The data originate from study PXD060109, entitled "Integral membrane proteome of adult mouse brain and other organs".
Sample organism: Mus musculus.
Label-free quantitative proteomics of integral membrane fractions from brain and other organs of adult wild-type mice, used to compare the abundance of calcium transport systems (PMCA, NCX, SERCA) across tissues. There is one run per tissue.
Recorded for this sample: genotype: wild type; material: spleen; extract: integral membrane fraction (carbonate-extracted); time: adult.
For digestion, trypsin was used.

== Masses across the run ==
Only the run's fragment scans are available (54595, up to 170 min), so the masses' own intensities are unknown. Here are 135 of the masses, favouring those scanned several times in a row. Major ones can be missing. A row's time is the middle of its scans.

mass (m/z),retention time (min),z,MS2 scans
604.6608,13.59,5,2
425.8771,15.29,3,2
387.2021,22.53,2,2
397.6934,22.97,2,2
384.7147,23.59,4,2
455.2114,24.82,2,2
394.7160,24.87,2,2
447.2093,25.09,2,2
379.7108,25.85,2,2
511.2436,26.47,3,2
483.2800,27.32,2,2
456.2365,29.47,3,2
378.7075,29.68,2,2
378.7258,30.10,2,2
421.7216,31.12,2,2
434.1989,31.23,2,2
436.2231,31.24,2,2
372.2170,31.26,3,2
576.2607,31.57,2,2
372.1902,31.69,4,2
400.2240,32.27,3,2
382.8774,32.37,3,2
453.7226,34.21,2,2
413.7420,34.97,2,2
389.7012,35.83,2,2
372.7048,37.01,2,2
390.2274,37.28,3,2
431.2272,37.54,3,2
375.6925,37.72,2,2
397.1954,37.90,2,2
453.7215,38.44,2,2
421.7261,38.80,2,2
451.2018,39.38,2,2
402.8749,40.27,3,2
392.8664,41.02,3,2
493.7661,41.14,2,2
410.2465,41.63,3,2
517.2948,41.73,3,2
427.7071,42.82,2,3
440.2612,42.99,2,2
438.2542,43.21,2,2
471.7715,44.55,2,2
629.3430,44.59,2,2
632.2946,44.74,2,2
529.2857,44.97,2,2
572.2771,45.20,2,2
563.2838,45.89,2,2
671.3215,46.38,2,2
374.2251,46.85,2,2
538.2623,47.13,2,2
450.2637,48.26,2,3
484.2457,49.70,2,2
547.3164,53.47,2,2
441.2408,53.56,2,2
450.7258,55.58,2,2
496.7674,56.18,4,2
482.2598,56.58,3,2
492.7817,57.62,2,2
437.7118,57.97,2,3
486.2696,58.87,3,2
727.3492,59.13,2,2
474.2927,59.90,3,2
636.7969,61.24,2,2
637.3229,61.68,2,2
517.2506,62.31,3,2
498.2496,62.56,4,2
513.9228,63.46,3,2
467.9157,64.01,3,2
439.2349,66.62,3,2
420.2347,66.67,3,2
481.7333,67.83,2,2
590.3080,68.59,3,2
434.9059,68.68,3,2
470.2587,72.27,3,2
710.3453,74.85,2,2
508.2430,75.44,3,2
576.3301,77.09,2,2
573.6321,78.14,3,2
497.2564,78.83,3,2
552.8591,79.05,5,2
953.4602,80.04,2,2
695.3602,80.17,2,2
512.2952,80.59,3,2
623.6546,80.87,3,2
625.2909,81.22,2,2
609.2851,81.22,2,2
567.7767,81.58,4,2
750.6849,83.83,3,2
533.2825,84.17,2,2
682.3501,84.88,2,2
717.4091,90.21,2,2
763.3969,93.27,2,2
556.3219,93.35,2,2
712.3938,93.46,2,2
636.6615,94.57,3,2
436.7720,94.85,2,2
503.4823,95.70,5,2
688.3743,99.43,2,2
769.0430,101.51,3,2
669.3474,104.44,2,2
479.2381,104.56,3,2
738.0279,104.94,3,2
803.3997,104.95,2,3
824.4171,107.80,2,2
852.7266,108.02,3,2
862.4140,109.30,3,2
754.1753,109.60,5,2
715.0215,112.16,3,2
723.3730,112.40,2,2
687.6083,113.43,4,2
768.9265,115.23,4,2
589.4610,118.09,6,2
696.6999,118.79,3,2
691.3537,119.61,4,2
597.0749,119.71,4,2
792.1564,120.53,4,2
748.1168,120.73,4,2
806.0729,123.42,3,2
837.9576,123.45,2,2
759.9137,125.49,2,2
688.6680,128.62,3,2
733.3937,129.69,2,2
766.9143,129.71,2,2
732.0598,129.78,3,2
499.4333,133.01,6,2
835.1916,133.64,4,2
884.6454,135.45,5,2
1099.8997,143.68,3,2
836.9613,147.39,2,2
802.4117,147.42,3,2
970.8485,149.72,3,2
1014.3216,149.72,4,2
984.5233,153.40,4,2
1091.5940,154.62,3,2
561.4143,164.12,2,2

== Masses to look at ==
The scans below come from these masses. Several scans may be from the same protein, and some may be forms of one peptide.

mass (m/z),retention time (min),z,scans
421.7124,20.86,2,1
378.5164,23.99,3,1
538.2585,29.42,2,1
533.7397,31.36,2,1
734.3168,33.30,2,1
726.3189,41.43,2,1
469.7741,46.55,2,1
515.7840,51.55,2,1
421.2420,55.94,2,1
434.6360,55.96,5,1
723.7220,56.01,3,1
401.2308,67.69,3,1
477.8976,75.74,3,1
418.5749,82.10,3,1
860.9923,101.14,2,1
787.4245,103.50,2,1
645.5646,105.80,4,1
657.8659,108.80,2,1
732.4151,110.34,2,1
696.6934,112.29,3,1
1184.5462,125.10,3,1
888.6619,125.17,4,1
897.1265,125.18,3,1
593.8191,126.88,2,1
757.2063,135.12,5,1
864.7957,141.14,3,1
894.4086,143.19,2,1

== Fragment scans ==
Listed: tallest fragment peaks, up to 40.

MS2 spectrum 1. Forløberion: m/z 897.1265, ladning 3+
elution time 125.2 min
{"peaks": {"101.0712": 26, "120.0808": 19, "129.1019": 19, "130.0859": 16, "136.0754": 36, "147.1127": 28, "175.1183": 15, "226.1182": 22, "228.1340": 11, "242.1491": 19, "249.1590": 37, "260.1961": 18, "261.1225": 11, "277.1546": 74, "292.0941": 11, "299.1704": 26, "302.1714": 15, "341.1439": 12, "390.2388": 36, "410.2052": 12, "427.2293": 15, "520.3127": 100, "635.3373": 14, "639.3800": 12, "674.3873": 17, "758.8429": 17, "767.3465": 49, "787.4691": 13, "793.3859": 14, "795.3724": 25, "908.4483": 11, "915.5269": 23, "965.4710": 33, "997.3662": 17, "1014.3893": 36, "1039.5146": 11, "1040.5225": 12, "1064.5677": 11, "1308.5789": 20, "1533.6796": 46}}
Peak assignments: 147.1127 -> y1 +K, 260.1961 -> y2 +I, 520.3127 -> y4 +PY, 635.3373 -> y5 +D, 795.3724 -> y6 +C(cam), 908.4483 -> y7 +L, 965.4710 -> y8 +G, 1308.5789 -> y11 +DNN, 1533.6796 -> y13 +PQ, 767.3465 -> y13 2+, 277.1546 -> b2 +IY, 390.2388 -> b3 +I, 674.3873 -> b6 +VQG, 787.4691 -> b7 +L, 915.5269 -> b8 +Q, 129.1019 -> y1-H2O, 130.0859 -> y1-NH3, 758.8429 -> y13-NH3 2+, 249.1590 -> a2, 226.1182 -> internal QP, 228.1340 -> internal VQ, 242.1491 -> internal LQ, 261.1225 -> internal PY, 299.1704 -> internal QGL, 341.1439 -> internal PQD, 427.2293 -> internal QGLQ, 101.0712 -> imm(Q), 136.0754 -> imm(Y)
Best candidate: IYIVQGLQLQPQDNNGLC(cam)DPYIK, probability 99%
Protein: Myoferlin (Myof, Q69ZN7)

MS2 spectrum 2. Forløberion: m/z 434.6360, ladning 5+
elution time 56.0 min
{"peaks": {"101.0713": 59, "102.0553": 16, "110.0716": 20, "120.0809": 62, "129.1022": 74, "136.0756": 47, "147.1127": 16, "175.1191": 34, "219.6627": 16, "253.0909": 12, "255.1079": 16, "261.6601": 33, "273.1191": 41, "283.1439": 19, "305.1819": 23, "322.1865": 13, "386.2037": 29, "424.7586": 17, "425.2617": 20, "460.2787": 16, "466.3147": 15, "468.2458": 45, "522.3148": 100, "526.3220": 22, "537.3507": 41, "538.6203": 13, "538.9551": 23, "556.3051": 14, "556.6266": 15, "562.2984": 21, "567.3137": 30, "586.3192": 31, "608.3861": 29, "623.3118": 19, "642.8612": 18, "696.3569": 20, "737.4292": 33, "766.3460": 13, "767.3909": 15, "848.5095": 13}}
Peak assignments: 175.1191 -> y1 +R, 425.2617 -> y3 +HI, 522.3148 -> y4 +P, 261.6601 -> y4 2+, 848.5095 -> y7 +PTK, 424.7586 -> y7 2+, 460.2787 -> y8 2+ +A, 586.3192 -> y10 2+ +HD, 642.8612 -> y11 2+ +L, 538.6203 -> y14 3+ +SNQ, 562.2984 -> y15 3+ +A, 273.1191 -> b3 +GSQ, 386.2037 -> b4 +L, 556.3051 -> b6 +VA, 255.1079 -> b3-H2O, 468.2458 -> b5-NH3, 253.0909 -> internal HD, 101.0713 -> imm(Q), 110.0716 -> imm(H), 538.9551 -> y14 3+ iso1
Best candidate: GSQLVASNQLHDAPTKPHIR, probability 99%
Protein: Sialoadhesin (Siglec1, Q62230)
Looks chimeric with: LRPVAAEVYGTK (3+), giving 147.1127 -> y1, 305.1819 -> y3, 466.3147 -> b4, 537.3507 -> b5, 567.3137 -> y5, 608.3861 -> b6, 696.3569 -> y6, 737.4292 -> b7, 767.3909 -> y7

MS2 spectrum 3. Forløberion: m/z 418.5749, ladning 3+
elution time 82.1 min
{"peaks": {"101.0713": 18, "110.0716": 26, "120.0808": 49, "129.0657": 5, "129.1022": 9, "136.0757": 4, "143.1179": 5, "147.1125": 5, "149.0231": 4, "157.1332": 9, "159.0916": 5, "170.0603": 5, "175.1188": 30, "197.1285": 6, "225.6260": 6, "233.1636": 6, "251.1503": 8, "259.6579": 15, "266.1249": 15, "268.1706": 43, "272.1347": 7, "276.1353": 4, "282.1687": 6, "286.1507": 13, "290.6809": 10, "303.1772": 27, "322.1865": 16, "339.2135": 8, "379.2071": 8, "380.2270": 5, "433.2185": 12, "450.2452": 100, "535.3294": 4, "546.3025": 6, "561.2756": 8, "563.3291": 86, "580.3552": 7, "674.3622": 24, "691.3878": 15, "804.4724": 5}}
Peak assignments: 175.1188 -> y1 +R, 303.1772 -> y2 +Q, 322.1865 -> b3 +ALH, 450.2452 -> b4 +Q, 225.6260 -> b4 2+, 563.3291 -> b5 +L, 282.1687 -> b5 2+, 691.3878 -> b6 +Q, 804.4724 -> b7 +L, 286.1507 -> y2-NH3, 433.2185 -> b4-NH3, 546.3025 -> b5-NH3, 674.3622 -> b6-NH3, 157.1332 -> a2, 251.1503 -> internal LH, 266.1249 -> internal HQ, 276.1353 -> internal FQ, 379.2071 -> internal LHQ, 101.0713 -> imm(Q), 110.0716 -> imm(H), 120.0808 -> imm(F)
Best candidate: ALHQLQLFQR, probability 99%
Protein: Sialoadhesin (Siglec1, Q62230)

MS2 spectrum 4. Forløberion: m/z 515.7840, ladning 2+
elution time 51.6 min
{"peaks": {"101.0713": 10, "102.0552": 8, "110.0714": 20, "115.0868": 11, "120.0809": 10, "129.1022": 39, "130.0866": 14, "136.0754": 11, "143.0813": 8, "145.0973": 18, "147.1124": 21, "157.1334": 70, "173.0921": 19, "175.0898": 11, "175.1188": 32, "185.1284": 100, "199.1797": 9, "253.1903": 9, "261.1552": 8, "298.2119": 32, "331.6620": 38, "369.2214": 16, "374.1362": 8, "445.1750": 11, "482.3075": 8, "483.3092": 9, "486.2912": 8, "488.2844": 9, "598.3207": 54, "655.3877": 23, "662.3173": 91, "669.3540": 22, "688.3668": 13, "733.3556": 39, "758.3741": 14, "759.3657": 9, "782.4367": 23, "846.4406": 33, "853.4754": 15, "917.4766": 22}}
Peak assignments: none made
Best candidate: no confident match

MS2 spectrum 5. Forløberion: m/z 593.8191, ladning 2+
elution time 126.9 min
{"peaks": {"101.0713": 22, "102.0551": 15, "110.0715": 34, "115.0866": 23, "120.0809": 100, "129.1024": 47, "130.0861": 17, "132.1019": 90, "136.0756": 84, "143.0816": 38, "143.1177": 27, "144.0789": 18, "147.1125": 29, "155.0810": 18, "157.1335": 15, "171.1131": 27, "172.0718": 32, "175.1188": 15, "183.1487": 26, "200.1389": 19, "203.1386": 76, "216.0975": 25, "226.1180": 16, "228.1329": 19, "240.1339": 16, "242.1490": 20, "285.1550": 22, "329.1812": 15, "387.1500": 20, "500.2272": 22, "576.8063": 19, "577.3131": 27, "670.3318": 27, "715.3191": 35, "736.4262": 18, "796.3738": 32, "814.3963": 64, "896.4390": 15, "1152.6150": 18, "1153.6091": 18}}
Peak assignments: 132.1019 -> y1 +L, 203.1386 -> y2 +A, 216.0975 -> b2 +NT, 329.1812 -> b3 +I, 715.3191 -> b6 +QEE, 814.3963 -> b7 +V, 896.4390 -> b8-NH3, 242.1490 -> internal VAA, 387.1500 -> internal QEE, 101.0713 -> imm(Q), 102.0551 -> imm(E)
Best candidate: NTIQEEVVAAL, probability 99%
Protein: Sialoadhesin (Siglec1, Q62230)

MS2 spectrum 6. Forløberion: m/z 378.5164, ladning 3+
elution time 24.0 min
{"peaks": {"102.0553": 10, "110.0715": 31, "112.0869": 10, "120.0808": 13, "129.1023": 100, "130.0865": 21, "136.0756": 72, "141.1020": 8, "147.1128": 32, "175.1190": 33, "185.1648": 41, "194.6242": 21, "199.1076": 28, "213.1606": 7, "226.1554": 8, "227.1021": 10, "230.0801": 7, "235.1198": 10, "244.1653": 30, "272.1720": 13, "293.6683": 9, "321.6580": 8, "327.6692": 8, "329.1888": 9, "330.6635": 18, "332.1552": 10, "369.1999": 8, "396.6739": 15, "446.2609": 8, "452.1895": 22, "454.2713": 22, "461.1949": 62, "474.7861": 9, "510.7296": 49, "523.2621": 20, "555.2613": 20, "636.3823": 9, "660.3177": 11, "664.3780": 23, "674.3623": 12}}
Peak assignments: 175.1190 -> y1 +R, 194.6242 -> y3 2+ +GR, 332.1552 -> y5 2+ +C(cam)N(deam), 396.6739 -> y6 2+ +E, 461.1949 -> y7 2+ +E, 510.7296 -> y8 2+ +V, 213.1606 -> b2 +LV, 452.1895 -> y7-H2O 2+, 185.1648 -> a2, 102.0553 -> imm(E), 112.0869 -> imm(R-NH3)
Best candidate: LVEEC(cam)N(deam)GRR, probability 99%
Protein: Phosphatidylserine lipase ABHD16A (Abhd16a, Q9Z1Q2)

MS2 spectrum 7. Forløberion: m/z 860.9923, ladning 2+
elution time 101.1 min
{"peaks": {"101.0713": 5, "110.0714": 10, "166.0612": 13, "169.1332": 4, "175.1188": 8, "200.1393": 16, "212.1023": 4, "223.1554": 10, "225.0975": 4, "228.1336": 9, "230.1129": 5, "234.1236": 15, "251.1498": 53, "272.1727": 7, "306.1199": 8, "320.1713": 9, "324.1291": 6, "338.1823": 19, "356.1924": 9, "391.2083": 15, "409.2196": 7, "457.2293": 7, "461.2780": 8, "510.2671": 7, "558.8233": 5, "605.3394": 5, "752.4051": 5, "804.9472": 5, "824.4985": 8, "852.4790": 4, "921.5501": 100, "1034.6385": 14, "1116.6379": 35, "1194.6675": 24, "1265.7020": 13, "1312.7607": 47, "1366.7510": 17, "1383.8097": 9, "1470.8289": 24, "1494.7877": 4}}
Peak assignments: 175.1188 -> y1 +R, 1116.6379 -> y10, 558.8233 -> y10 2+, 1312.7607 -> y12 +PV, 1383.8097 -> y13 +A, 1470.8289 -> y14 +S, 251.1498 -> b2 +LH, 338.1823 -> b3 +S, 409.2196 -> b4 +A, 605.3394 -> b6 +PV, 320.1713 -> b3-H2O, 391.2083 -> b4-H2O, 223.1554 -> a2, 852.4790 -> prec-NH3 2+, 225.0975 -> internal HS, 110.0714 -> imm(H)
Best candidate: LHSAPVPTLSFTPVVR, probability 90%
Protein: Sialoadhesin (Siglec1, Q62230)
Looks chimeric with: NIQTAC(cam)LPPAGTILPR (2+), giving 228.1336 -> b2, 272.1727 -> y2, 356.1924 -> b3, 824.4985 -> y8, 921.5501 -> y9, 1034.6385 -> y10, 1194.6675 -> y11, 1265.7020 -> y12, 1366.7510 -> y13

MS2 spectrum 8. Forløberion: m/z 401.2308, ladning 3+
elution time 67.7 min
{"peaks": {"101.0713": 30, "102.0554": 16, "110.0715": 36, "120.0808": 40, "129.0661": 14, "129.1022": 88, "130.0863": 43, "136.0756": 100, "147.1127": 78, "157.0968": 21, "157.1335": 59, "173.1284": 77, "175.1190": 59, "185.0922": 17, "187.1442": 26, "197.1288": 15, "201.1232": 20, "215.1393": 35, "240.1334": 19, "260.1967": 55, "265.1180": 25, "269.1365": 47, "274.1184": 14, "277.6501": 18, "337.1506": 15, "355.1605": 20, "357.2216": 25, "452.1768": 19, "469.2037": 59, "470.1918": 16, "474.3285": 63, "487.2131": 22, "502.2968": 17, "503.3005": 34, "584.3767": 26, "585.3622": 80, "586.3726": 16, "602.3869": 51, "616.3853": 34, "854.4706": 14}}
Peak assignments: 147.1127 -> y1 +K, 260.1967 -> y2 +L, 187.1442 -> y3 2+ +L, 474.3285 -> y4 +T, 602.3869 -> y5 +Q, 487.2131 -> b4, 129.1022 -> y1-H2O, 130.0863 -> y1-NH3, 584.3767 -> y5-H2O, 585.3622 -> y5-NH3, 240.1334 -> b2-H2O, 355.1605 -> b3-H2O, 469.2037 -> b4-H2O, 470.1918 -> b4-NH3, 102.0554 -> a1, 101.0713 -> imm(Q)
Best candidate: EKDNIQTLLK, probability 99%
Protein: Ankycorbin (Rai14, Q9EP71)

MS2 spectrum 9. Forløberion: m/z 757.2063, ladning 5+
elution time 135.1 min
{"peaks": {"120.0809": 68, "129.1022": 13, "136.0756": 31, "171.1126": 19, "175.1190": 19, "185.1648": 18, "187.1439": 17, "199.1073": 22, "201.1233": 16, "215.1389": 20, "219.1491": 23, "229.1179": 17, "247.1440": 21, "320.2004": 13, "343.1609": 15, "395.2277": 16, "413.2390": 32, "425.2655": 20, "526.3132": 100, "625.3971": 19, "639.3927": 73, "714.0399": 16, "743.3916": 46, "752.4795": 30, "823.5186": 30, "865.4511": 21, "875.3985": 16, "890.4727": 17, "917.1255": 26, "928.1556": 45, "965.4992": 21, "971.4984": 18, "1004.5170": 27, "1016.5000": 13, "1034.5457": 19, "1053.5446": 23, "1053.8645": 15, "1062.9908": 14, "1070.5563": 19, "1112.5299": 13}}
Peak assignments: 175.1190 -> y1 +R, 425.2655 -> y3 +LH, 639.3927 -> y5 +LT, 320.2004 -> y5 2+, 752.4795 -> y6 +I, 823.5186 -> y7 +A, 890.4727 -> y15 2+, 1004.5170 -> y17 2+ +LD, 928.1556 -> y25 3+, 199.1073 -> b2 +TP, 413.2390 -> b4 +TL, 526.3132 -> b5 +I, 625.3971 -> b6 +V, 917.1255 -> b25 3+, 395.2277 -> b4-H2O, 171.1126 -> a2, 187.1439 -> internal TL-CO, 201.1233 -> internal VE-CO, 215.1389 -> internal TL, 219.1491 -> internal VF-CO, 229.1179 -> internal VE, 247.1440 -> internal VF, 120.0809 -> imm(F)
Best candidate: TPTLIVFVEPQGGHQGILDC(cam)RVDSEPLAILTLHR, probability 90%
Protein: Sialoadhesin (Siglec1, Q62230)

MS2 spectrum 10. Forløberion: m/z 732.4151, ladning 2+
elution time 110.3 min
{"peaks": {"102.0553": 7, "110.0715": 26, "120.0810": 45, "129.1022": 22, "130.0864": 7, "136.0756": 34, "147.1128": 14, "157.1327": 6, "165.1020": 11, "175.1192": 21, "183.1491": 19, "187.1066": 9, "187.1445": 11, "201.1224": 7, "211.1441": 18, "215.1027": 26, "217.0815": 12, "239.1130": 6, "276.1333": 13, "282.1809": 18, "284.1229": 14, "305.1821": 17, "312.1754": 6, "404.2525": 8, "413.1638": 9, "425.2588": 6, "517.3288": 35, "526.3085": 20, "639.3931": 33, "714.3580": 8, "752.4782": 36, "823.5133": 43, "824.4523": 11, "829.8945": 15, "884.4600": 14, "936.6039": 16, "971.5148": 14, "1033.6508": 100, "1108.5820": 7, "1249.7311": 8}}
Compared with scan 9, the neutral mass is about 2318.18 Da lighter. The peaks in common include that scan's y1, y3, y5, y6 and y7.
Peak assignments: 175.1192 -> y1 +R, 312.1754 -> y2 +H, 425.2588 -> y3 +L, 526.3085 -> y4 +T, 639.3931 -> y5 +L, 752.4782 -> y6 +I, 823.5133 -> y7 +A, 936.6039 -> y8 +L, 1033.6508 -> y9 +P, 517.3288 -> y9 2+, 1249.7311 -> y11 +SE, 215.1027 -> b2 +VD, 284.1229 -> b3-H2O, 413.1638 -> b4-H2O, 187.1066 -> a2, 183.1491 -> internal PL-CO, 211.1441 -> internal PL, 217.0815 -> internal SE, 282.1809 -> internal PLA, 102.0553 -> imm(E), 110.0715 -> imm(H)
Best candidate: VDSEPLAILTLHR, probability 99%
Protein: Sialoadhesin (Siglec1, Q62230)
Looks chimeric with: FQVTHTVALGTIGESNYHFGVTYVGTK (4+), giving 147.1128 -> y1, 276.1333 -> b2, 305.1821 -> y3, 404.2525 -> y4, 714.3580 -> b6, 824.4523 -> y8, 884.4600 -> b8, 971.5148 -> y9, 1108.5820 -> y10

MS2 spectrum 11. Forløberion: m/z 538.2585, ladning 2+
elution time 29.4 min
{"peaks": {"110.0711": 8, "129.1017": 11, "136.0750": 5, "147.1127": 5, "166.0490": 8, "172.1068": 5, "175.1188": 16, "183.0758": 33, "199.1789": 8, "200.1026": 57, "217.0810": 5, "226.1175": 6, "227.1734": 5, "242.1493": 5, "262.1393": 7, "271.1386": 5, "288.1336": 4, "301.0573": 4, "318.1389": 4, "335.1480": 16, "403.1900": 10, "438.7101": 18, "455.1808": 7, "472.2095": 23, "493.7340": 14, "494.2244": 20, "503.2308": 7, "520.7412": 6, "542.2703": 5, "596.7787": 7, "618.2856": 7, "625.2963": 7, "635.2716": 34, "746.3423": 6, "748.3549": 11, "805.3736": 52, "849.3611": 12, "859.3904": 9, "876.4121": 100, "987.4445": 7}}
Peak assignments: 175.1188 -> y1 +R, 335.1480 -> y2 +C(cam), 472.2095 -> y3 +H, 635.2716 -> y4 +Y, 318.1389 -> y4 2+, 748.3549 -> y5 +L, 805.3736 -> y6 +G, 403.1900 -> y6 2+, 876.4121 -> y7 +A, 438.7101 -> y7 2+, 200.1026 -> b2 +AQ, 271.1386 -> b3 +A, 455.1808 -> y3-NH3, 859.3904 -> y7-NH3, 987.4445 -> y8-NH3, 494.2244 -> y8-NH3 2+, 183.0758 -> b2-NH3, 172.1068 -> a2, 242.1493 -> internal AGL, 110.0711 -> imm(H), 136.0750 -> imm(Y)
Best candidate: AQAGLYHC(cam)R, probability 99%
Protein: Sialoadhesin (Siglec1, Q62230)

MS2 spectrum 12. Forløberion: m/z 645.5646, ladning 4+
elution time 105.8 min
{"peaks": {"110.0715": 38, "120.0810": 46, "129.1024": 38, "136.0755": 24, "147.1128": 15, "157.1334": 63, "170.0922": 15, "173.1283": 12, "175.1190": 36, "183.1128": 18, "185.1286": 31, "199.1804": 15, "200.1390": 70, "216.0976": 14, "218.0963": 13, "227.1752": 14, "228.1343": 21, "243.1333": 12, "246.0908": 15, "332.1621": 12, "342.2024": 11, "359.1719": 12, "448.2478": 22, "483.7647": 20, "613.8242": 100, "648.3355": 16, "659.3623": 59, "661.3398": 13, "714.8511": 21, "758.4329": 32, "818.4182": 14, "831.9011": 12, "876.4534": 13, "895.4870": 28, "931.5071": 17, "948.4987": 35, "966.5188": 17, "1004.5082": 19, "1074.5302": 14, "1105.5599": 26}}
Peak assignments: 175.1190 -> y1 +R, 659.3623 -> y5, 758.4329 -> y6 +V, 895.4870 -> y7 +H, 448.2478 -> y7 2+, 966.5188 -> y8 +A, 483.7647 -> y8 2+, 613.8242 -> y10 2+ +PY, 714.8511 -> y12 2+ +SD, 831.9011 -> y14 2+ +SF, 228.1343 -> b2 +NL, 200.1390 -> a2, 157.1334 -> internal AL-CO, 185.1286 -> internal AL, 332.1621 -> internal LM(ox)A, 110.0715 -> imm(H), 120.0810 -> imm(F), 136.0755 -> imm(Y)
Best candidate: NLM(ox)ALDKDSFSDPYAHVSFLHR, probability 90%
Protein: Myoferlin (Myof, Q69ZN7)

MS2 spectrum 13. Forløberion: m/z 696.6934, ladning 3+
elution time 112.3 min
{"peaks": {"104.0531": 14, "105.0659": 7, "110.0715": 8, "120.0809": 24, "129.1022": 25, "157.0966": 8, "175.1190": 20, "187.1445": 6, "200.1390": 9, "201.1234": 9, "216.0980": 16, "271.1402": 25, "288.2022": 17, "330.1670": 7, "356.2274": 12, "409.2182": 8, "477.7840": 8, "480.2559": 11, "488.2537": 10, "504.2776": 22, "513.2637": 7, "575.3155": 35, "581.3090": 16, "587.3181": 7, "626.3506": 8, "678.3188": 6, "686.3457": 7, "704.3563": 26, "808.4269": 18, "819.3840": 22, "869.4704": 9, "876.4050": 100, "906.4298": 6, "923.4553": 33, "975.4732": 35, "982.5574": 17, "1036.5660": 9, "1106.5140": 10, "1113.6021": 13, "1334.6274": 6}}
Peak assignments: 175.1190 -> y1 +R, 288.2022 -> y2 +L, 504.2776 -> y4 +SE, 575.3155 -> y5 +A, 704.3563 -> y6 +E, 819.3840 -> y7 +D, 876.4050 -> y8 +G, 975.4732 -> y9 +V, 1106.5140 -> y10 +M, 1334.6274 -> y12 +DL, 157.0966 -> b2 +VG, 271.1402 -> b3 +N, 513.2637 -> b5 +IE, 626.3506 -> b6 +I, 869.4704 -> b8 +KD, 982.5574 -> b9 +L, 1113.6021 -> b10 +M, 686.3457 -> y6-H2O, 129.1022 -> a2, 330.1670 -> internal SEL, 488.2537 -> internal KDLM, 104.0531 -> imm(M)
Best candidate: VGNIEIKDLMVGDEASELR, probability 99%
Protein: Actin-related protein 2 (Actr2, P61161)
Looks chimeric with: SQEQMDSFTLDINTAYAR (3+), giving 216.0980 -> b2, 409.2182 -> y3, 480.2559 -> y4, 808.4269 -> y7, 923.4553 -> y8

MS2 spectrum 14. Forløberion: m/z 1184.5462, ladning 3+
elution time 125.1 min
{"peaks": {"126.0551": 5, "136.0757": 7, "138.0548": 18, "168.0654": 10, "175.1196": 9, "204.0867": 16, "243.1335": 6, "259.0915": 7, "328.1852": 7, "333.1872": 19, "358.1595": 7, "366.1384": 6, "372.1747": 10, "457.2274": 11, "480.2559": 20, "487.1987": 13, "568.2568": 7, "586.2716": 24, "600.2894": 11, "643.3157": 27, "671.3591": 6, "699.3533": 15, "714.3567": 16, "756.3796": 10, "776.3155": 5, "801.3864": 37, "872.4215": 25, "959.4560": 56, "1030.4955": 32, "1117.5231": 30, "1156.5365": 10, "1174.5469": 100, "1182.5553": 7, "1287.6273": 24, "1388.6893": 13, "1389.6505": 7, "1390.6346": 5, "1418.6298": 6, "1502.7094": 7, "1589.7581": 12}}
Peak assignments: 175.1196 -> y1 +R, 333.1872 -> y3 +GT, 480.2559 -> y4 +F, 643.3157 -> y5 +Y, 714.3567 -> y6 +A, 801.3864 -> y7 +S, 872.4215 -> y8 +A, 959.4560 -> y9 +S, 1030.4955 -> y10 +A, 1117.5231 -> y11 +S, 1174.5469 -> y12 +G, 1287.6273 -> y13 +L, 1388.6893 -> y14 +T, 1502.7094 -> y15 +N, 1589.7581 -> y16 +S, 328.1852 -> b3 +VDI, 457.2274 -> b4 +E, 586.2716 -> b5 +E, 699.3533 -> b6 +L, 756.3796 -> b7 +G, 1182.5553 -> b11, 1156.5365 -> y12-H2O, 1418.6298 -> y28-NH3 2+, 568.2568 -> b5-H2O, 671.3591 -> a6, 243.1335 -> internal IE, 259.0915 -> internal EE, 358.1595 -> internal DIE, 372.1747 -> internal IEE, 487.1987 -> internal DIEE, 136.0757 -> imm(Y)
Best candidate: VDIEELGPSNQGEYVC(cam)TASNTLGSASASAYFGTR, probability 99%
Protein: Sialoadhesin (Siglec1, Q62230)

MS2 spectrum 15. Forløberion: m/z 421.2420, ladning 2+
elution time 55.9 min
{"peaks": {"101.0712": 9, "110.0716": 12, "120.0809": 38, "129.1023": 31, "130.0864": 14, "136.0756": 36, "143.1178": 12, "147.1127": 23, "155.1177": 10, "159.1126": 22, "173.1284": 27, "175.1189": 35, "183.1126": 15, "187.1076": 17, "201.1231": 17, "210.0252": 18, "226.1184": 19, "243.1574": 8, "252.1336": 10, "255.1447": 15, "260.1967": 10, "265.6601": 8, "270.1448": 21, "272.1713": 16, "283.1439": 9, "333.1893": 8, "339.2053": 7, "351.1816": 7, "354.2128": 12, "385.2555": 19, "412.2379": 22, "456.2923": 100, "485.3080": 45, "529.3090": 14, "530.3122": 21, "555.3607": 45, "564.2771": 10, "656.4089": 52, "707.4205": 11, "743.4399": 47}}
Peak assignments: 147.1127 -> y1 +K, 260.1967 -> y2 +I, 485.3080 -> y4 +PQ, 243.1574 -> y4 2+, 129.1023 -> y1-H2O, 130.0864 -> y1-NH3, 564.2771 -> b5-H2O, 101.0712 -> a1, 412.2379 -> prec-H2O 2+
Best candidate: QDLPQIK, probability 98%
Protein: Required for meiotic nuclear division protein 1 homolog (Rmnd1, Q8CI78)
Looks chimeric with: VSTVALPR (2+), giving 175.1189 -> y1, 187.1076 -> b2, 272.1713 -> y2, 385.2555 -> y3, 456.2923 -> y4, 555.3607 -> y5, 656.4089 -> y6, 743.4399 -> y7

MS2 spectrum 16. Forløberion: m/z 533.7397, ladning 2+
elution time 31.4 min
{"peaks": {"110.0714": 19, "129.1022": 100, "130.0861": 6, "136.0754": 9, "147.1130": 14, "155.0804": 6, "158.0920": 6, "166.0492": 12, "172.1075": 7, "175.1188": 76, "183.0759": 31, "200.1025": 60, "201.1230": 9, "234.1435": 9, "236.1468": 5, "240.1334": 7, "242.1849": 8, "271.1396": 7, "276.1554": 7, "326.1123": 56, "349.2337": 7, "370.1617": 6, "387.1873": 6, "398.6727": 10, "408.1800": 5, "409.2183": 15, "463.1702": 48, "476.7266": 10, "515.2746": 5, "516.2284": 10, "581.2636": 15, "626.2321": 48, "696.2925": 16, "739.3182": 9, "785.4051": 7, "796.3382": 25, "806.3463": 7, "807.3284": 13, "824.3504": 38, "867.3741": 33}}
Against scan 11, the neutral mass is about 9.04 Da lighter. Recurring here: scan 11's b2, b3 and y1. Moved by the same mass: that scan's y2 to 326.1123, y3 to 463.1702, y4 to 626.2321, y5 to 739.3182, y6 to 796.3382.
Peak assignments: 175.1188 -> y1 +R, 326.1123 -> y2 +C(triox), 463.1702 -> y3 +H, 626.2321 -> y4 +Y, 739.3182 -> y5 +L, 370.1617 -> y5 2+, 796.3382 -> y6 +G, 398.6727 -> y6 2+, 867.3741 -> y7 +A, 200.1025 -> b2 +AQ, 271.1396 -> b3 +A, 158.0920 -> y1-NH3, 183.0759 -> b2-NH3, 172.1075 -> a2, 110.0714 -> imm(H), 136.0754 -> imm(Y)
Best candidate: AQAGLYHC(triox)R, probability 90%
Protein: Sialoadhesin (Siglec1, Q62230)

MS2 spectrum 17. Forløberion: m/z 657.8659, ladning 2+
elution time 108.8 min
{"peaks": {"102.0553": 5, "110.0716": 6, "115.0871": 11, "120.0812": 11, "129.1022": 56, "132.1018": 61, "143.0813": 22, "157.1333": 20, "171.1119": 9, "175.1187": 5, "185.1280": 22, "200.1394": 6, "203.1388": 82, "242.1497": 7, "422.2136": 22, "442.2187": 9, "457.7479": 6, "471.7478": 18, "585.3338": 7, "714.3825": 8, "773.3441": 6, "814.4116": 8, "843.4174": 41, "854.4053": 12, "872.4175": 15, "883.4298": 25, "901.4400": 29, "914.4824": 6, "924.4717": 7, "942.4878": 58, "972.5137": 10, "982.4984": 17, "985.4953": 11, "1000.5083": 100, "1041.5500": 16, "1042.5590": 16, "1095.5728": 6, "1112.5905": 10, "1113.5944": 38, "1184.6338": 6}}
Compared with scan 5, this peptide measures about 128.09 Da heavier. Recurring here: scan 5's y1 and y2. Shifted by that mass: that scan's b6 to 843.4174 (b7 here), b7 to 942.4878 (b8 here).
Peak assignments: 132.1018 -> y1 +L, 203.1388 -> y2 +A, 585.3338 -> b5, 714.3825 -> b6 +E, 843.4174 -> b7 +E, 422.2136 -> b7 2+, 942.4878 -> b8 +V, 471.7478 -> b8 2+, 1041.5500 -> b9 +V, 1112.5905 -> b10 +A, 185.1280 -> y2-H2O, 924.4717 -> b8-H2O, 1095.5728 -> b10-NH3, 115.0871 -> internal AA-CO, 143.0813 -> internal AA, 171.1119 -> internal VA, 242.1497 -> internal IQ, 102.0553 -> imm(E), 1042.5590 -> b9 iso1
Best candidate: KNTIQEEVVAAL, probability 99%
Protein: Sialoadhesin (Siglec1, Q62230)

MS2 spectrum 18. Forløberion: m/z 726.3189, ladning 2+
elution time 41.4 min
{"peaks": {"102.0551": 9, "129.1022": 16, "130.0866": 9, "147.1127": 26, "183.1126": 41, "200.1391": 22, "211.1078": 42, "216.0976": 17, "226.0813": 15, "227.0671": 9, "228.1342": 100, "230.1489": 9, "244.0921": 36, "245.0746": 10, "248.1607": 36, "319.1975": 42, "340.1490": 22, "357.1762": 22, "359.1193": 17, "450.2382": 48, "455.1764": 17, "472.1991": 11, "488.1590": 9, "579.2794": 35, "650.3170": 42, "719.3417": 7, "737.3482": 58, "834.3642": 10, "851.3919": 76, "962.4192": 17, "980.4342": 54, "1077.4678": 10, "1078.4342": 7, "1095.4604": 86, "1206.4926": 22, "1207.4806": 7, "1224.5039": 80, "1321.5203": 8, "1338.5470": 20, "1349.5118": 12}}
Peak assignments: 147.1127 -> y1 +K, 248.1607 -> y2 +T, 319.1975 -> y3 +A, 450.2382 -> y4 +M, 579.2794 -> y5 +E, 650.3170 -> y6 +A, 737.3482 -> y7 +S, 851.3919 -> y8 +N, 980.4342 -> y9 +E, 1095.4604 -> y10 +D, 1224.5039 -> y11 +E, 1338.5470 -> y12 +N, 228.1342 -> b2 +LN, 357.1762 -> b3 +E, 472.1991 -> b4 +D, 129.1022 -> y1-H2O, 130.0866 -> y1-NH3, 230.1489 -> y2-H2O, 719.3417 -> y7-H2O, 834.3642 -> y8-NH3, 962.4192 -> y9-H2O, 1078.4342 -> y10-NH3, 1206.4926 -> y11-H2O, 1207.4806 -> y11-NH3, 1321.5203 -> y12-NH3, 211.1078 -> b2-NH3, 340.1490 -> b3-NH3, 455.1764 -> b4-NH3, 200.1391 -> a2, 216.0976 -> internal NE-CO, 226.0813 -> internal NE-H2O, 227.0671 -> internal ED-H2O, 244.0921 -> internal NE, 245.0746 -> internal ED, 359.1193 -> internal NED, 488.1590 -> internal NEDE, 102.0551 -> imm(E)
Best candidate: LNEDENSAEMATK, probability 99%
Protein: Sialoadhesin (Siglec1, Q62230)

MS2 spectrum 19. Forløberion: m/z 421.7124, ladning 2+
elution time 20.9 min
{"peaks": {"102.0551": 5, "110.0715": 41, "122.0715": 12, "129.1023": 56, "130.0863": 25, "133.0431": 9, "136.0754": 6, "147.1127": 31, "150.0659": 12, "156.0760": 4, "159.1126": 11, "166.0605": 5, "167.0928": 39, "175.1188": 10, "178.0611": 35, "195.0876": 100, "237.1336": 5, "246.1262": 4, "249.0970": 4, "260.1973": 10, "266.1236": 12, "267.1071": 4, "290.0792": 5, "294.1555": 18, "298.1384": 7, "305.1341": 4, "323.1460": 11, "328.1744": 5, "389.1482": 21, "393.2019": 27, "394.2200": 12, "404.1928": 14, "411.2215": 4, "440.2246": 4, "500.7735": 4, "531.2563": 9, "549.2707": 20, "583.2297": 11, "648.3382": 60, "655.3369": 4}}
Peak assignments: 147.1127 -> y1 +K, 260.1973 -> y2 +L, 549.2707 -> y4 +EC(cam), 648.3382 -> y5 +V, 393.2019 -> y6 2+ +H, 195.0876 -> b2 +GH, 294.1555 -> b3 +V, 583.2297 -> b5 +EC(cam), 129.1023 -> y1-H2O, 130.0863 -> y1-NH3, 531.2563 -> y4-H2O, 167.0928 -> a2, 237.1336 -> internal HV, 290.0792 -> internal EC(cam), 389.1482 -> internal VEC(cam), 102.0551 -> imm(E), 110.0715 -> imm(H), 133.0431 -> imm(C(cam))
Best candidate: GHVEC(cam)LK, probability 99%
Protein: Ankycorbin (Rai14, Q9EP71)

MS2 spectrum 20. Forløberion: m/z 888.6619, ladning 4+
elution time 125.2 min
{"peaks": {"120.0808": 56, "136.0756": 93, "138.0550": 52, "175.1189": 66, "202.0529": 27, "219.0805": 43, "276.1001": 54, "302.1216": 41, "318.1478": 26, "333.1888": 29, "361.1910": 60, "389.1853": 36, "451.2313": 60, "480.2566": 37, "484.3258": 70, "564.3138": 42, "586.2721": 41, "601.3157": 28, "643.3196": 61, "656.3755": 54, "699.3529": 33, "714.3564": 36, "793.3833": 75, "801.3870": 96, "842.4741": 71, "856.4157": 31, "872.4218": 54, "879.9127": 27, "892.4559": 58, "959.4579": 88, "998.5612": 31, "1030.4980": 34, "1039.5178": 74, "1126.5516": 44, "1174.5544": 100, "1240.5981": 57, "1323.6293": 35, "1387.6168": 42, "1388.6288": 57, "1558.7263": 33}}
The same neutral mass as scan 14, in a different charge state and at about the same time. Recurring here: scan 14's y4, y5, y6, y7, y8, y9, y10 and y12.
Peak assignments: 175.1189 -> y1 +R, 333.1888 -> y3 +GT, 480.2566 -> y4 +F, 643.3196 -> y5 +Y, 714.3564 -> y6 +A, 801.3870 -> y7 +S, 872.4218 -> y8 +A, 959.4579 -> y9 +S, 1030.4980 -> y10 +A, 1174.5544 -> y12 +GS, 586.2721 -> b5, 699.3529 -> b6 +L, 120.0808 -> imm(F), 136.0756 -> imm(Y)
Best candidate: VDIEELGPSNQGEYVC(cam)TASNTLGSASASAYFGTR, probability 90%
Protein: Sialoadhesin (Siglec1, Q62230)

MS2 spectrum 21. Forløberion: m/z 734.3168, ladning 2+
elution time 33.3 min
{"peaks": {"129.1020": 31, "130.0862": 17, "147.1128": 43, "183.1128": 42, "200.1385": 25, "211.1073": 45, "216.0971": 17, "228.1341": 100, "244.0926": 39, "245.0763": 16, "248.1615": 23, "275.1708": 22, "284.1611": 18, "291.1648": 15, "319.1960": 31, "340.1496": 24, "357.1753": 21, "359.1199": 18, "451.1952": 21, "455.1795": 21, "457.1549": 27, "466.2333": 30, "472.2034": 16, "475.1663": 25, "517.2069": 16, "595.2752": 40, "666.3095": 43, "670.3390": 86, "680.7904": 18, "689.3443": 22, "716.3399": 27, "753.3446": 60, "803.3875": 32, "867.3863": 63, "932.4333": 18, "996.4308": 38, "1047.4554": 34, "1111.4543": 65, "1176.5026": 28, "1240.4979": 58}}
Relative to scan 18, this peptide measures about 16.00 Da heavier. Recurring here: that scan's b2, b3, b4, y1, y2 and y3. Shifted by that mass: that scan's y4 to 466.2333, y5 to 595.2752, y6 to 666.3095, y7 to 753.3446, y8 to 867.3863.
Peak assignments: 147.1128 -> y1 +K, 248.1615 -> y2 +T, 319.1960 -> y3 +A, 466.2333 -> y4 +M(ox), 595.2752 -> y5 +E, 666.3095 -> y6 +A, 753.3446 -> y7 +S, 867.3863 -> y8 +N, 996.4308 -> y9 +E, 1111.4543 -> y10 +D, 1240.4979 -> y11 +E, 228.1341 -> b2 +LN, 357.1753 -> b3 +E, 472.2034 -> b4 +D, 129.1020 -> y1-H2O, 130.0862 -> y1-NH3, 689.3443 -> y7-CH4SO, 803.3875 -> y8-CH4SO, 932.4333 -> y9-CH4SO, 1047.4554 -> y10-CH4SO, 1176.5026 -> y11-CH4SO, 211.1073 -> b2-NH3, 340.1496 -> b3-NH3, 455.1795 -> b4-NH3, 200.1385 -> a2, 216.0971 -> internal NE-CO, 244.0926 -> internal NE, 245.0763 -> internal ED, 359.1199 -> internal NED
Best candidate: LNEDENSAEM(ox)ATK, probability 99%
Protein: Sialoadhesin (Siglec1, Q62230)

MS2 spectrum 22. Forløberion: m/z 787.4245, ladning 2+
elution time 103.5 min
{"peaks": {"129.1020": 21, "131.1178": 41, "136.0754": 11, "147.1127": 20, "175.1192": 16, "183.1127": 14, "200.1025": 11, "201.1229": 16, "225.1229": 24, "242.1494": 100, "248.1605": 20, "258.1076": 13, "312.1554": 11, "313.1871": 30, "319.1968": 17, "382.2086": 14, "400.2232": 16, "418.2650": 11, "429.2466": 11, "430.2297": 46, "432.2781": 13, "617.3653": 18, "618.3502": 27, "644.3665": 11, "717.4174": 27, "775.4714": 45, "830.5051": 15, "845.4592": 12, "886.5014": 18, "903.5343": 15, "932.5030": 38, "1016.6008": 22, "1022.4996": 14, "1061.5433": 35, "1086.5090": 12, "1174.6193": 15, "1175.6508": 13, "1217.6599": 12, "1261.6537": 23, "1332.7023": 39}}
Peak assignments: 147.1127 -> y1 +K, 248.1605 -> y2 +T, 319.1968 -> y3 +A, 432.2781 -> y4 +L, 617.3653 -> y6 +NA, 845.4592 -> y8 +EV, 932.5030 -> y9 +S, 1061.5433 -> y10 +E, 1174.6193 -> y11 +L, 1261.6537 -> y12 +S, 1332.7023 -> y13 +A, 242.1494 -> b2 +LQ, 313.1871 -> b3 +A, 400.2232 -> b4 +S, 129.1020 -> y1-H2O, 225.1229 -> b2-NH3, 382.2086 -> b4-H2O, 183.1127 -> internal SL-H2O, 200.1025 -> internal QA, 201.1229 -> internal SL
Best candidate: LQASLESEVNALATK, probability 99%
Protein: Ankycorbin (Rai14, Q9EP71)

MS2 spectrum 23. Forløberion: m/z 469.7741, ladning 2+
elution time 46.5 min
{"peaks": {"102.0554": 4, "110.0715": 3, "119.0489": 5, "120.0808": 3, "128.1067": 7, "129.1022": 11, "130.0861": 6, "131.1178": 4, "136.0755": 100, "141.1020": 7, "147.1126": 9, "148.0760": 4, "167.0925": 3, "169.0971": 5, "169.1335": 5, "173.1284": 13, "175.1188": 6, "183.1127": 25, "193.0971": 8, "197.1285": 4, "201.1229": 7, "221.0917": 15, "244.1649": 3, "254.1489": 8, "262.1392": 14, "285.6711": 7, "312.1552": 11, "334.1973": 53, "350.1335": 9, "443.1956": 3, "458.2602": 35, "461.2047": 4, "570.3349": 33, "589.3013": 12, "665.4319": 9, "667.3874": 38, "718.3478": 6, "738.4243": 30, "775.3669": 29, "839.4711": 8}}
Peak assignments: 175.1188 -> y1 +R, 570.3349 -> y5, 285.6711 -> y5 2+, 667.3874 -> y6 +P, 334.1973 -> y6 2+, 738.4243 -> y7 +A, 839.4711 -> y8 +T, 201.1229 -> b2 +VT, 183.1127 -> b2-H2O, 254.1489 -> b3-H2O, 173.1284 -> a2, 244.1649 -> a3, 141.1020 -> internal AP-CO, 169.0971 -> internal AP
Best candidate: VTAPPNALR, probability 99%
Protein: Sialoadhesin (Siglec1, Q62230)
Looks chimeric with: YGEMPVDK (2+), giving 147.1126 -> y1, 221.0917 -> b2, 262.1392 -> y2, 350.1335 -> b3, 458.2602 -> y4, 589.3013 -> y5, 718.3478 -> y6, 775.3669 -> y7

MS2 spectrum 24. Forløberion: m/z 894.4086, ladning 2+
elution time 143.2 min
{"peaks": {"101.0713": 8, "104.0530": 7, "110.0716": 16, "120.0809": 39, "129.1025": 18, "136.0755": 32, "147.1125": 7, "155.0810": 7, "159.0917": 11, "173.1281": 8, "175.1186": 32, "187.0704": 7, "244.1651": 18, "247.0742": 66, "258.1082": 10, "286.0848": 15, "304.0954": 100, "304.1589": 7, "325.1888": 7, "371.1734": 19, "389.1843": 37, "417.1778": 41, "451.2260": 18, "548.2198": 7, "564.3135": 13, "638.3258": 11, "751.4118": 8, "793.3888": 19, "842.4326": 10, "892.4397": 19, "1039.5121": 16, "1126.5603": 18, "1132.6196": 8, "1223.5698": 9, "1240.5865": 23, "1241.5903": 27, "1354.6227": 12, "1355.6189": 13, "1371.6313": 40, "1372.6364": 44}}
Peak assignments: none made
Best candidate: none found

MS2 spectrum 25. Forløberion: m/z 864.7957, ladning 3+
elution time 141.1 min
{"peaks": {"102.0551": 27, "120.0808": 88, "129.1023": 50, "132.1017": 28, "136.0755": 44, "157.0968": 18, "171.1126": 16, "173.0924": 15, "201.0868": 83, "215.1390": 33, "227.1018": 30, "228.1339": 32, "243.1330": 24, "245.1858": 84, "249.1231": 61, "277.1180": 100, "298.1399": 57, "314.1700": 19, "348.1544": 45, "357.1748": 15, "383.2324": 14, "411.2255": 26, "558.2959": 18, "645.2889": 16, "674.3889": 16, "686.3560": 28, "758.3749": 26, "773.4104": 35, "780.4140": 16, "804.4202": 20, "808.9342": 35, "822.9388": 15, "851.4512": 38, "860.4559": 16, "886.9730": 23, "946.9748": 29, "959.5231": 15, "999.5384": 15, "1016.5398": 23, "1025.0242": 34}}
Peak assignments: 132.1017 -> y1 +L, 245.1858 -> y2 +L, 277.1180 -> b2 +FE, 348.1544 -> b3 +A, 645.2889 -> b6 +PEA, 758.3749 -> b7 +L, 804.4202 -> b14 2+, 946.9748 -> b17 2+ +VEG, 1025.0242 -> b19 2+ +VG, 249.1231 -> a2, 228.1339 -> internal GVA, 298.1399 -> internal EAP, 314.1700 -> internal EAL, 357.1748 -> internal GVAE, 411.2255 -> internal PEAL, 558.2959 -> internal PEALF, 102.0551 -> imm(E), 120.0808 -> imm(F)
Best candidate: FEAPEALFQPHLINVEGVGVAELL, probability 90%
Protein: Actin-related protein 2 (Actr2, P61161)

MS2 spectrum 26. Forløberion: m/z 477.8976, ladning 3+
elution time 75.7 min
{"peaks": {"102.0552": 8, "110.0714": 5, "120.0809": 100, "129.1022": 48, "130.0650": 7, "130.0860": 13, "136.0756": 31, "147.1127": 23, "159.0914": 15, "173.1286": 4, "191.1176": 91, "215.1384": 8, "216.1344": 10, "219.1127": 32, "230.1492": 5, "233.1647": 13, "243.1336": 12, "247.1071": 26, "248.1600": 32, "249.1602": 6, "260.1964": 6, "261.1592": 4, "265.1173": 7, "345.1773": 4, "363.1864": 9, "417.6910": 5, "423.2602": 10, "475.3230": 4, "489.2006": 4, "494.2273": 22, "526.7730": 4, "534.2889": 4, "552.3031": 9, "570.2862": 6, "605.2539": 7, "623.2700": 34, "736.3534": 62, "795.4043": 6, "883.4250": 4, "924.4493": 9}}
Peak assignments: 147.1127 -> y1 +K, 260.1964 -> y2 +L, 423.2602 -> y3 +Y, 552.3031 -> y4 +E, 795.4043 -> y6 +GW, 924.4493 -> y7 +E, 526.7730 -> y8 2+ +K, 570.2862 -> y9 2+ +S, 129.1022 -> y1-H2O, 130.0860 -> y1-NH3, 534.2889 -> y4-H2O, 102.0552 -> a1, 265.1173 -> a2, 345.1773 -> internal SKE, 136.0756 -> imm(Y), 159.0914 -> imm(W)
Best candidate: EYSKEGWEYLK, probability 99%
Protein: MICOS complex subunit MIC13 (Micos13, Q8R404)
Looks chimeric with: AFLEMDTK (2+), giving 219.1127 -> b2, 248.1600 -> y2, 363.1864 -> y3, 494.2273 -> y4, 623.2700 -> y5, 736.3534 -> y6, 883.4250 -> y7

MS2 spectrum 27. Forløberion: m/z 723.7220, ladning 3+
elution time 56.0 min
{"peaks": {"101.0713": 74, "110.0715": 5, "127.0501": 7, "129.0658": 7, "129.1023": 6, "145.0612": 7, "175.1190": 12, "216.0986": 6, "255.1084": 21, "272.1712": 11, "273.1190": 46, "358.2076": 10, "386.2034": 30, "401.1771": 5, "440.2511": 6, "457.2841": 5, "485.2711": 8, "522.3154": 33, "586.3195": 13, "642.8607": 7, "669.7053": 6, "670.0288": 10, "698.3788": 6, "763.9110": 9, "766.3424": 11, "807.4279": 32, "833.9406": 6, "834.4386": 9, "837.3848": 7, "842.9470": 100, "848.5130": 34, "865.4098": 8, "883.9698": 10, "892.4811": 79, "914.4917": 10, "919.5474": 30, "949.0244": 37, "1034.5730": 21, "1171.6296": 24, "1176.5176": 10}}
Same neutral mass as scan 2, at another charge and at about the same time. Shared peaks include that scan's b3, b4, y1, y4, y7, y10 2+ and y11 2+.
Peak assignments: 175.1190 -> y1 +R, 522.3154 -> y4 +PHI, 848.5130 -> y7 +PTK, 919.5474 -> y8 +A, 1034.5730 -> y9 +D, 1171.6296 -> y10 +H, 586.3195 -> y10 2+, 642.8607 -> y11 2+ +L, 763.9110 -> y13 2+ +NQ, 807.4279 -> y14 2+ +S, 842.9470 -> y15 2+ +A, 892.4811 -> y16 2+ +V, 949.0244 -> y17 2+ +L, 145.0612 -> b2 +GS, 273.1190 -> b3 +Q, 386.2034 -> b4 +L, 485.2711 -> b5 +V, 698.3788 -> y12-NH3 2+, 833.9406 -> y15-H2O 2+, 834.4386 -> y15-NH3 2+, 883.9698 -> y16-NH3 2+, 127.0501 -> b2-H2O, 255.1084 -> b3-H2O, 358.2076 -> a4, 216.0986 -> internal SQ, 401.1771 -> internal ASNQ, 101.0713 -> imm(Q), 110.0715 -> imm(H)
Best candidate: GSQLVASNQLHDAPTKPHIR, probability 99%
Protein: Sialoadhesin (Siglec1, Q62230)

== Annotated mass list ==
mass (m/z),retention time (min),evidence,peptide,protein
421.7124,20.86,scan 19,GHVEC(cam)LK,Rai14
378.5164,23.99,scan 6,LVEEC(cam)N(deam)GRR,Abhd16a
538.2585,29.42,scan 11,AQAGLYHC(cam)R,Siglec1
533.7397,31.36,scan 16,AQAGLYHC(triox)R,Siglec1
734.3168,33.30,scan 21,LNEDENSAEM(ox)ATK,Siglec1
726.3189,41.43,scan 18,LNEDENSAEMATK,Siglec1
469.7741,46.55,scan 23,VTAPPNALR,Siglec1
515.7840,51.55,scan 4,unassigned,-
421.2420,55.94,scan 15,QDLPQIK,Rmnd1
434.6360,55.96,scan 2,GSQLVASNQLHDAPTKPHIR,Siglec1
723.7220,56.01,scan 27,GSQLVASNQLHDAPTKPHIR,Siglec1
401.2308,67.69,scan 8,EKDNIQTLLK,Rai14
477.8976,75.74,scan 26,EYSKEGWEYLK,Micos13
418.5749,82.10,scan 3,ALHQLQLFQR,Siglec1
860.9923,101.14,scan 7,LHSAPVPTLSFTPVVR,Siglec1
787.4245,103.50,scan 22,LQASLESEVNALATK,Rai14
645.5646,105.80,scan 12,NLM(ox)ALDKDSFSDPYAHVSFLHR,Myof
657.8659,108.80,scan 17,KNTIQEEVVAAL,Siglec1
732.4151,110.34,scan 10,VDSEPLAILTLHR,Siglec1
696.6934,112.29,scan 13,VGNIEIKDLMVGDEASELR,Actr2
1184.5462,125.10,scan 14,VDIEELGPSNQGEYVC(cam)TASNTLGSASASAYFGTR,Siglec1
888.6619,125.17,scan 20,VDIEELGPSNQGEYVC(cam)TASNTLGSASASAYFGTR,Siglec1
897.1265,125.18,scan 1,IYIVQGLQLQPQDNNGLC(cam)DPYIK,Myof
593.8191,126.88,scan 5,NTIQEEVVAAL,Siglec1
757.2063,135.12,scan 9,TPTLIVFVEPQGGHQGILDC(cam)RVDSEPLAILTLHR,Siglec1
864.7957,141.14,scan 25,FEAPEALFQPHLINVEGVGVAELL,Actr2
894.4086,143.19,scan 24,unassigned,-

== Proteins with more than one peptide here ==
- Scans 1 and 12: 2 peptides of Myoferlin (Myof, Q69ZN7). These scans cover residues 1137-1158 and 1544-1566 of its 2048 residues.
- Scans 2, 3, 5, 7, 9, 10, 11, 14, 16, 17, 18, 20, 21, 23 and 27: 11 peptides of Sialoadhesin (Siglec1, Q62230). These scans cover residues 1486-1510, 1533-1639 and 1671-1695 of its 1695 residues.
- Scans 8, 19 and 22: 3 peptides of Ankycorbin (Rai14, Q9EP71). These scans cover residues 64-70, 791-805 and 833-842 of its 979 residues.
- Scans 13 and 25: 2 peptides of Actin-related protein 2 (Actr2, P61161). These scans cover residues 47-65 and 259-282 of its 394 residues.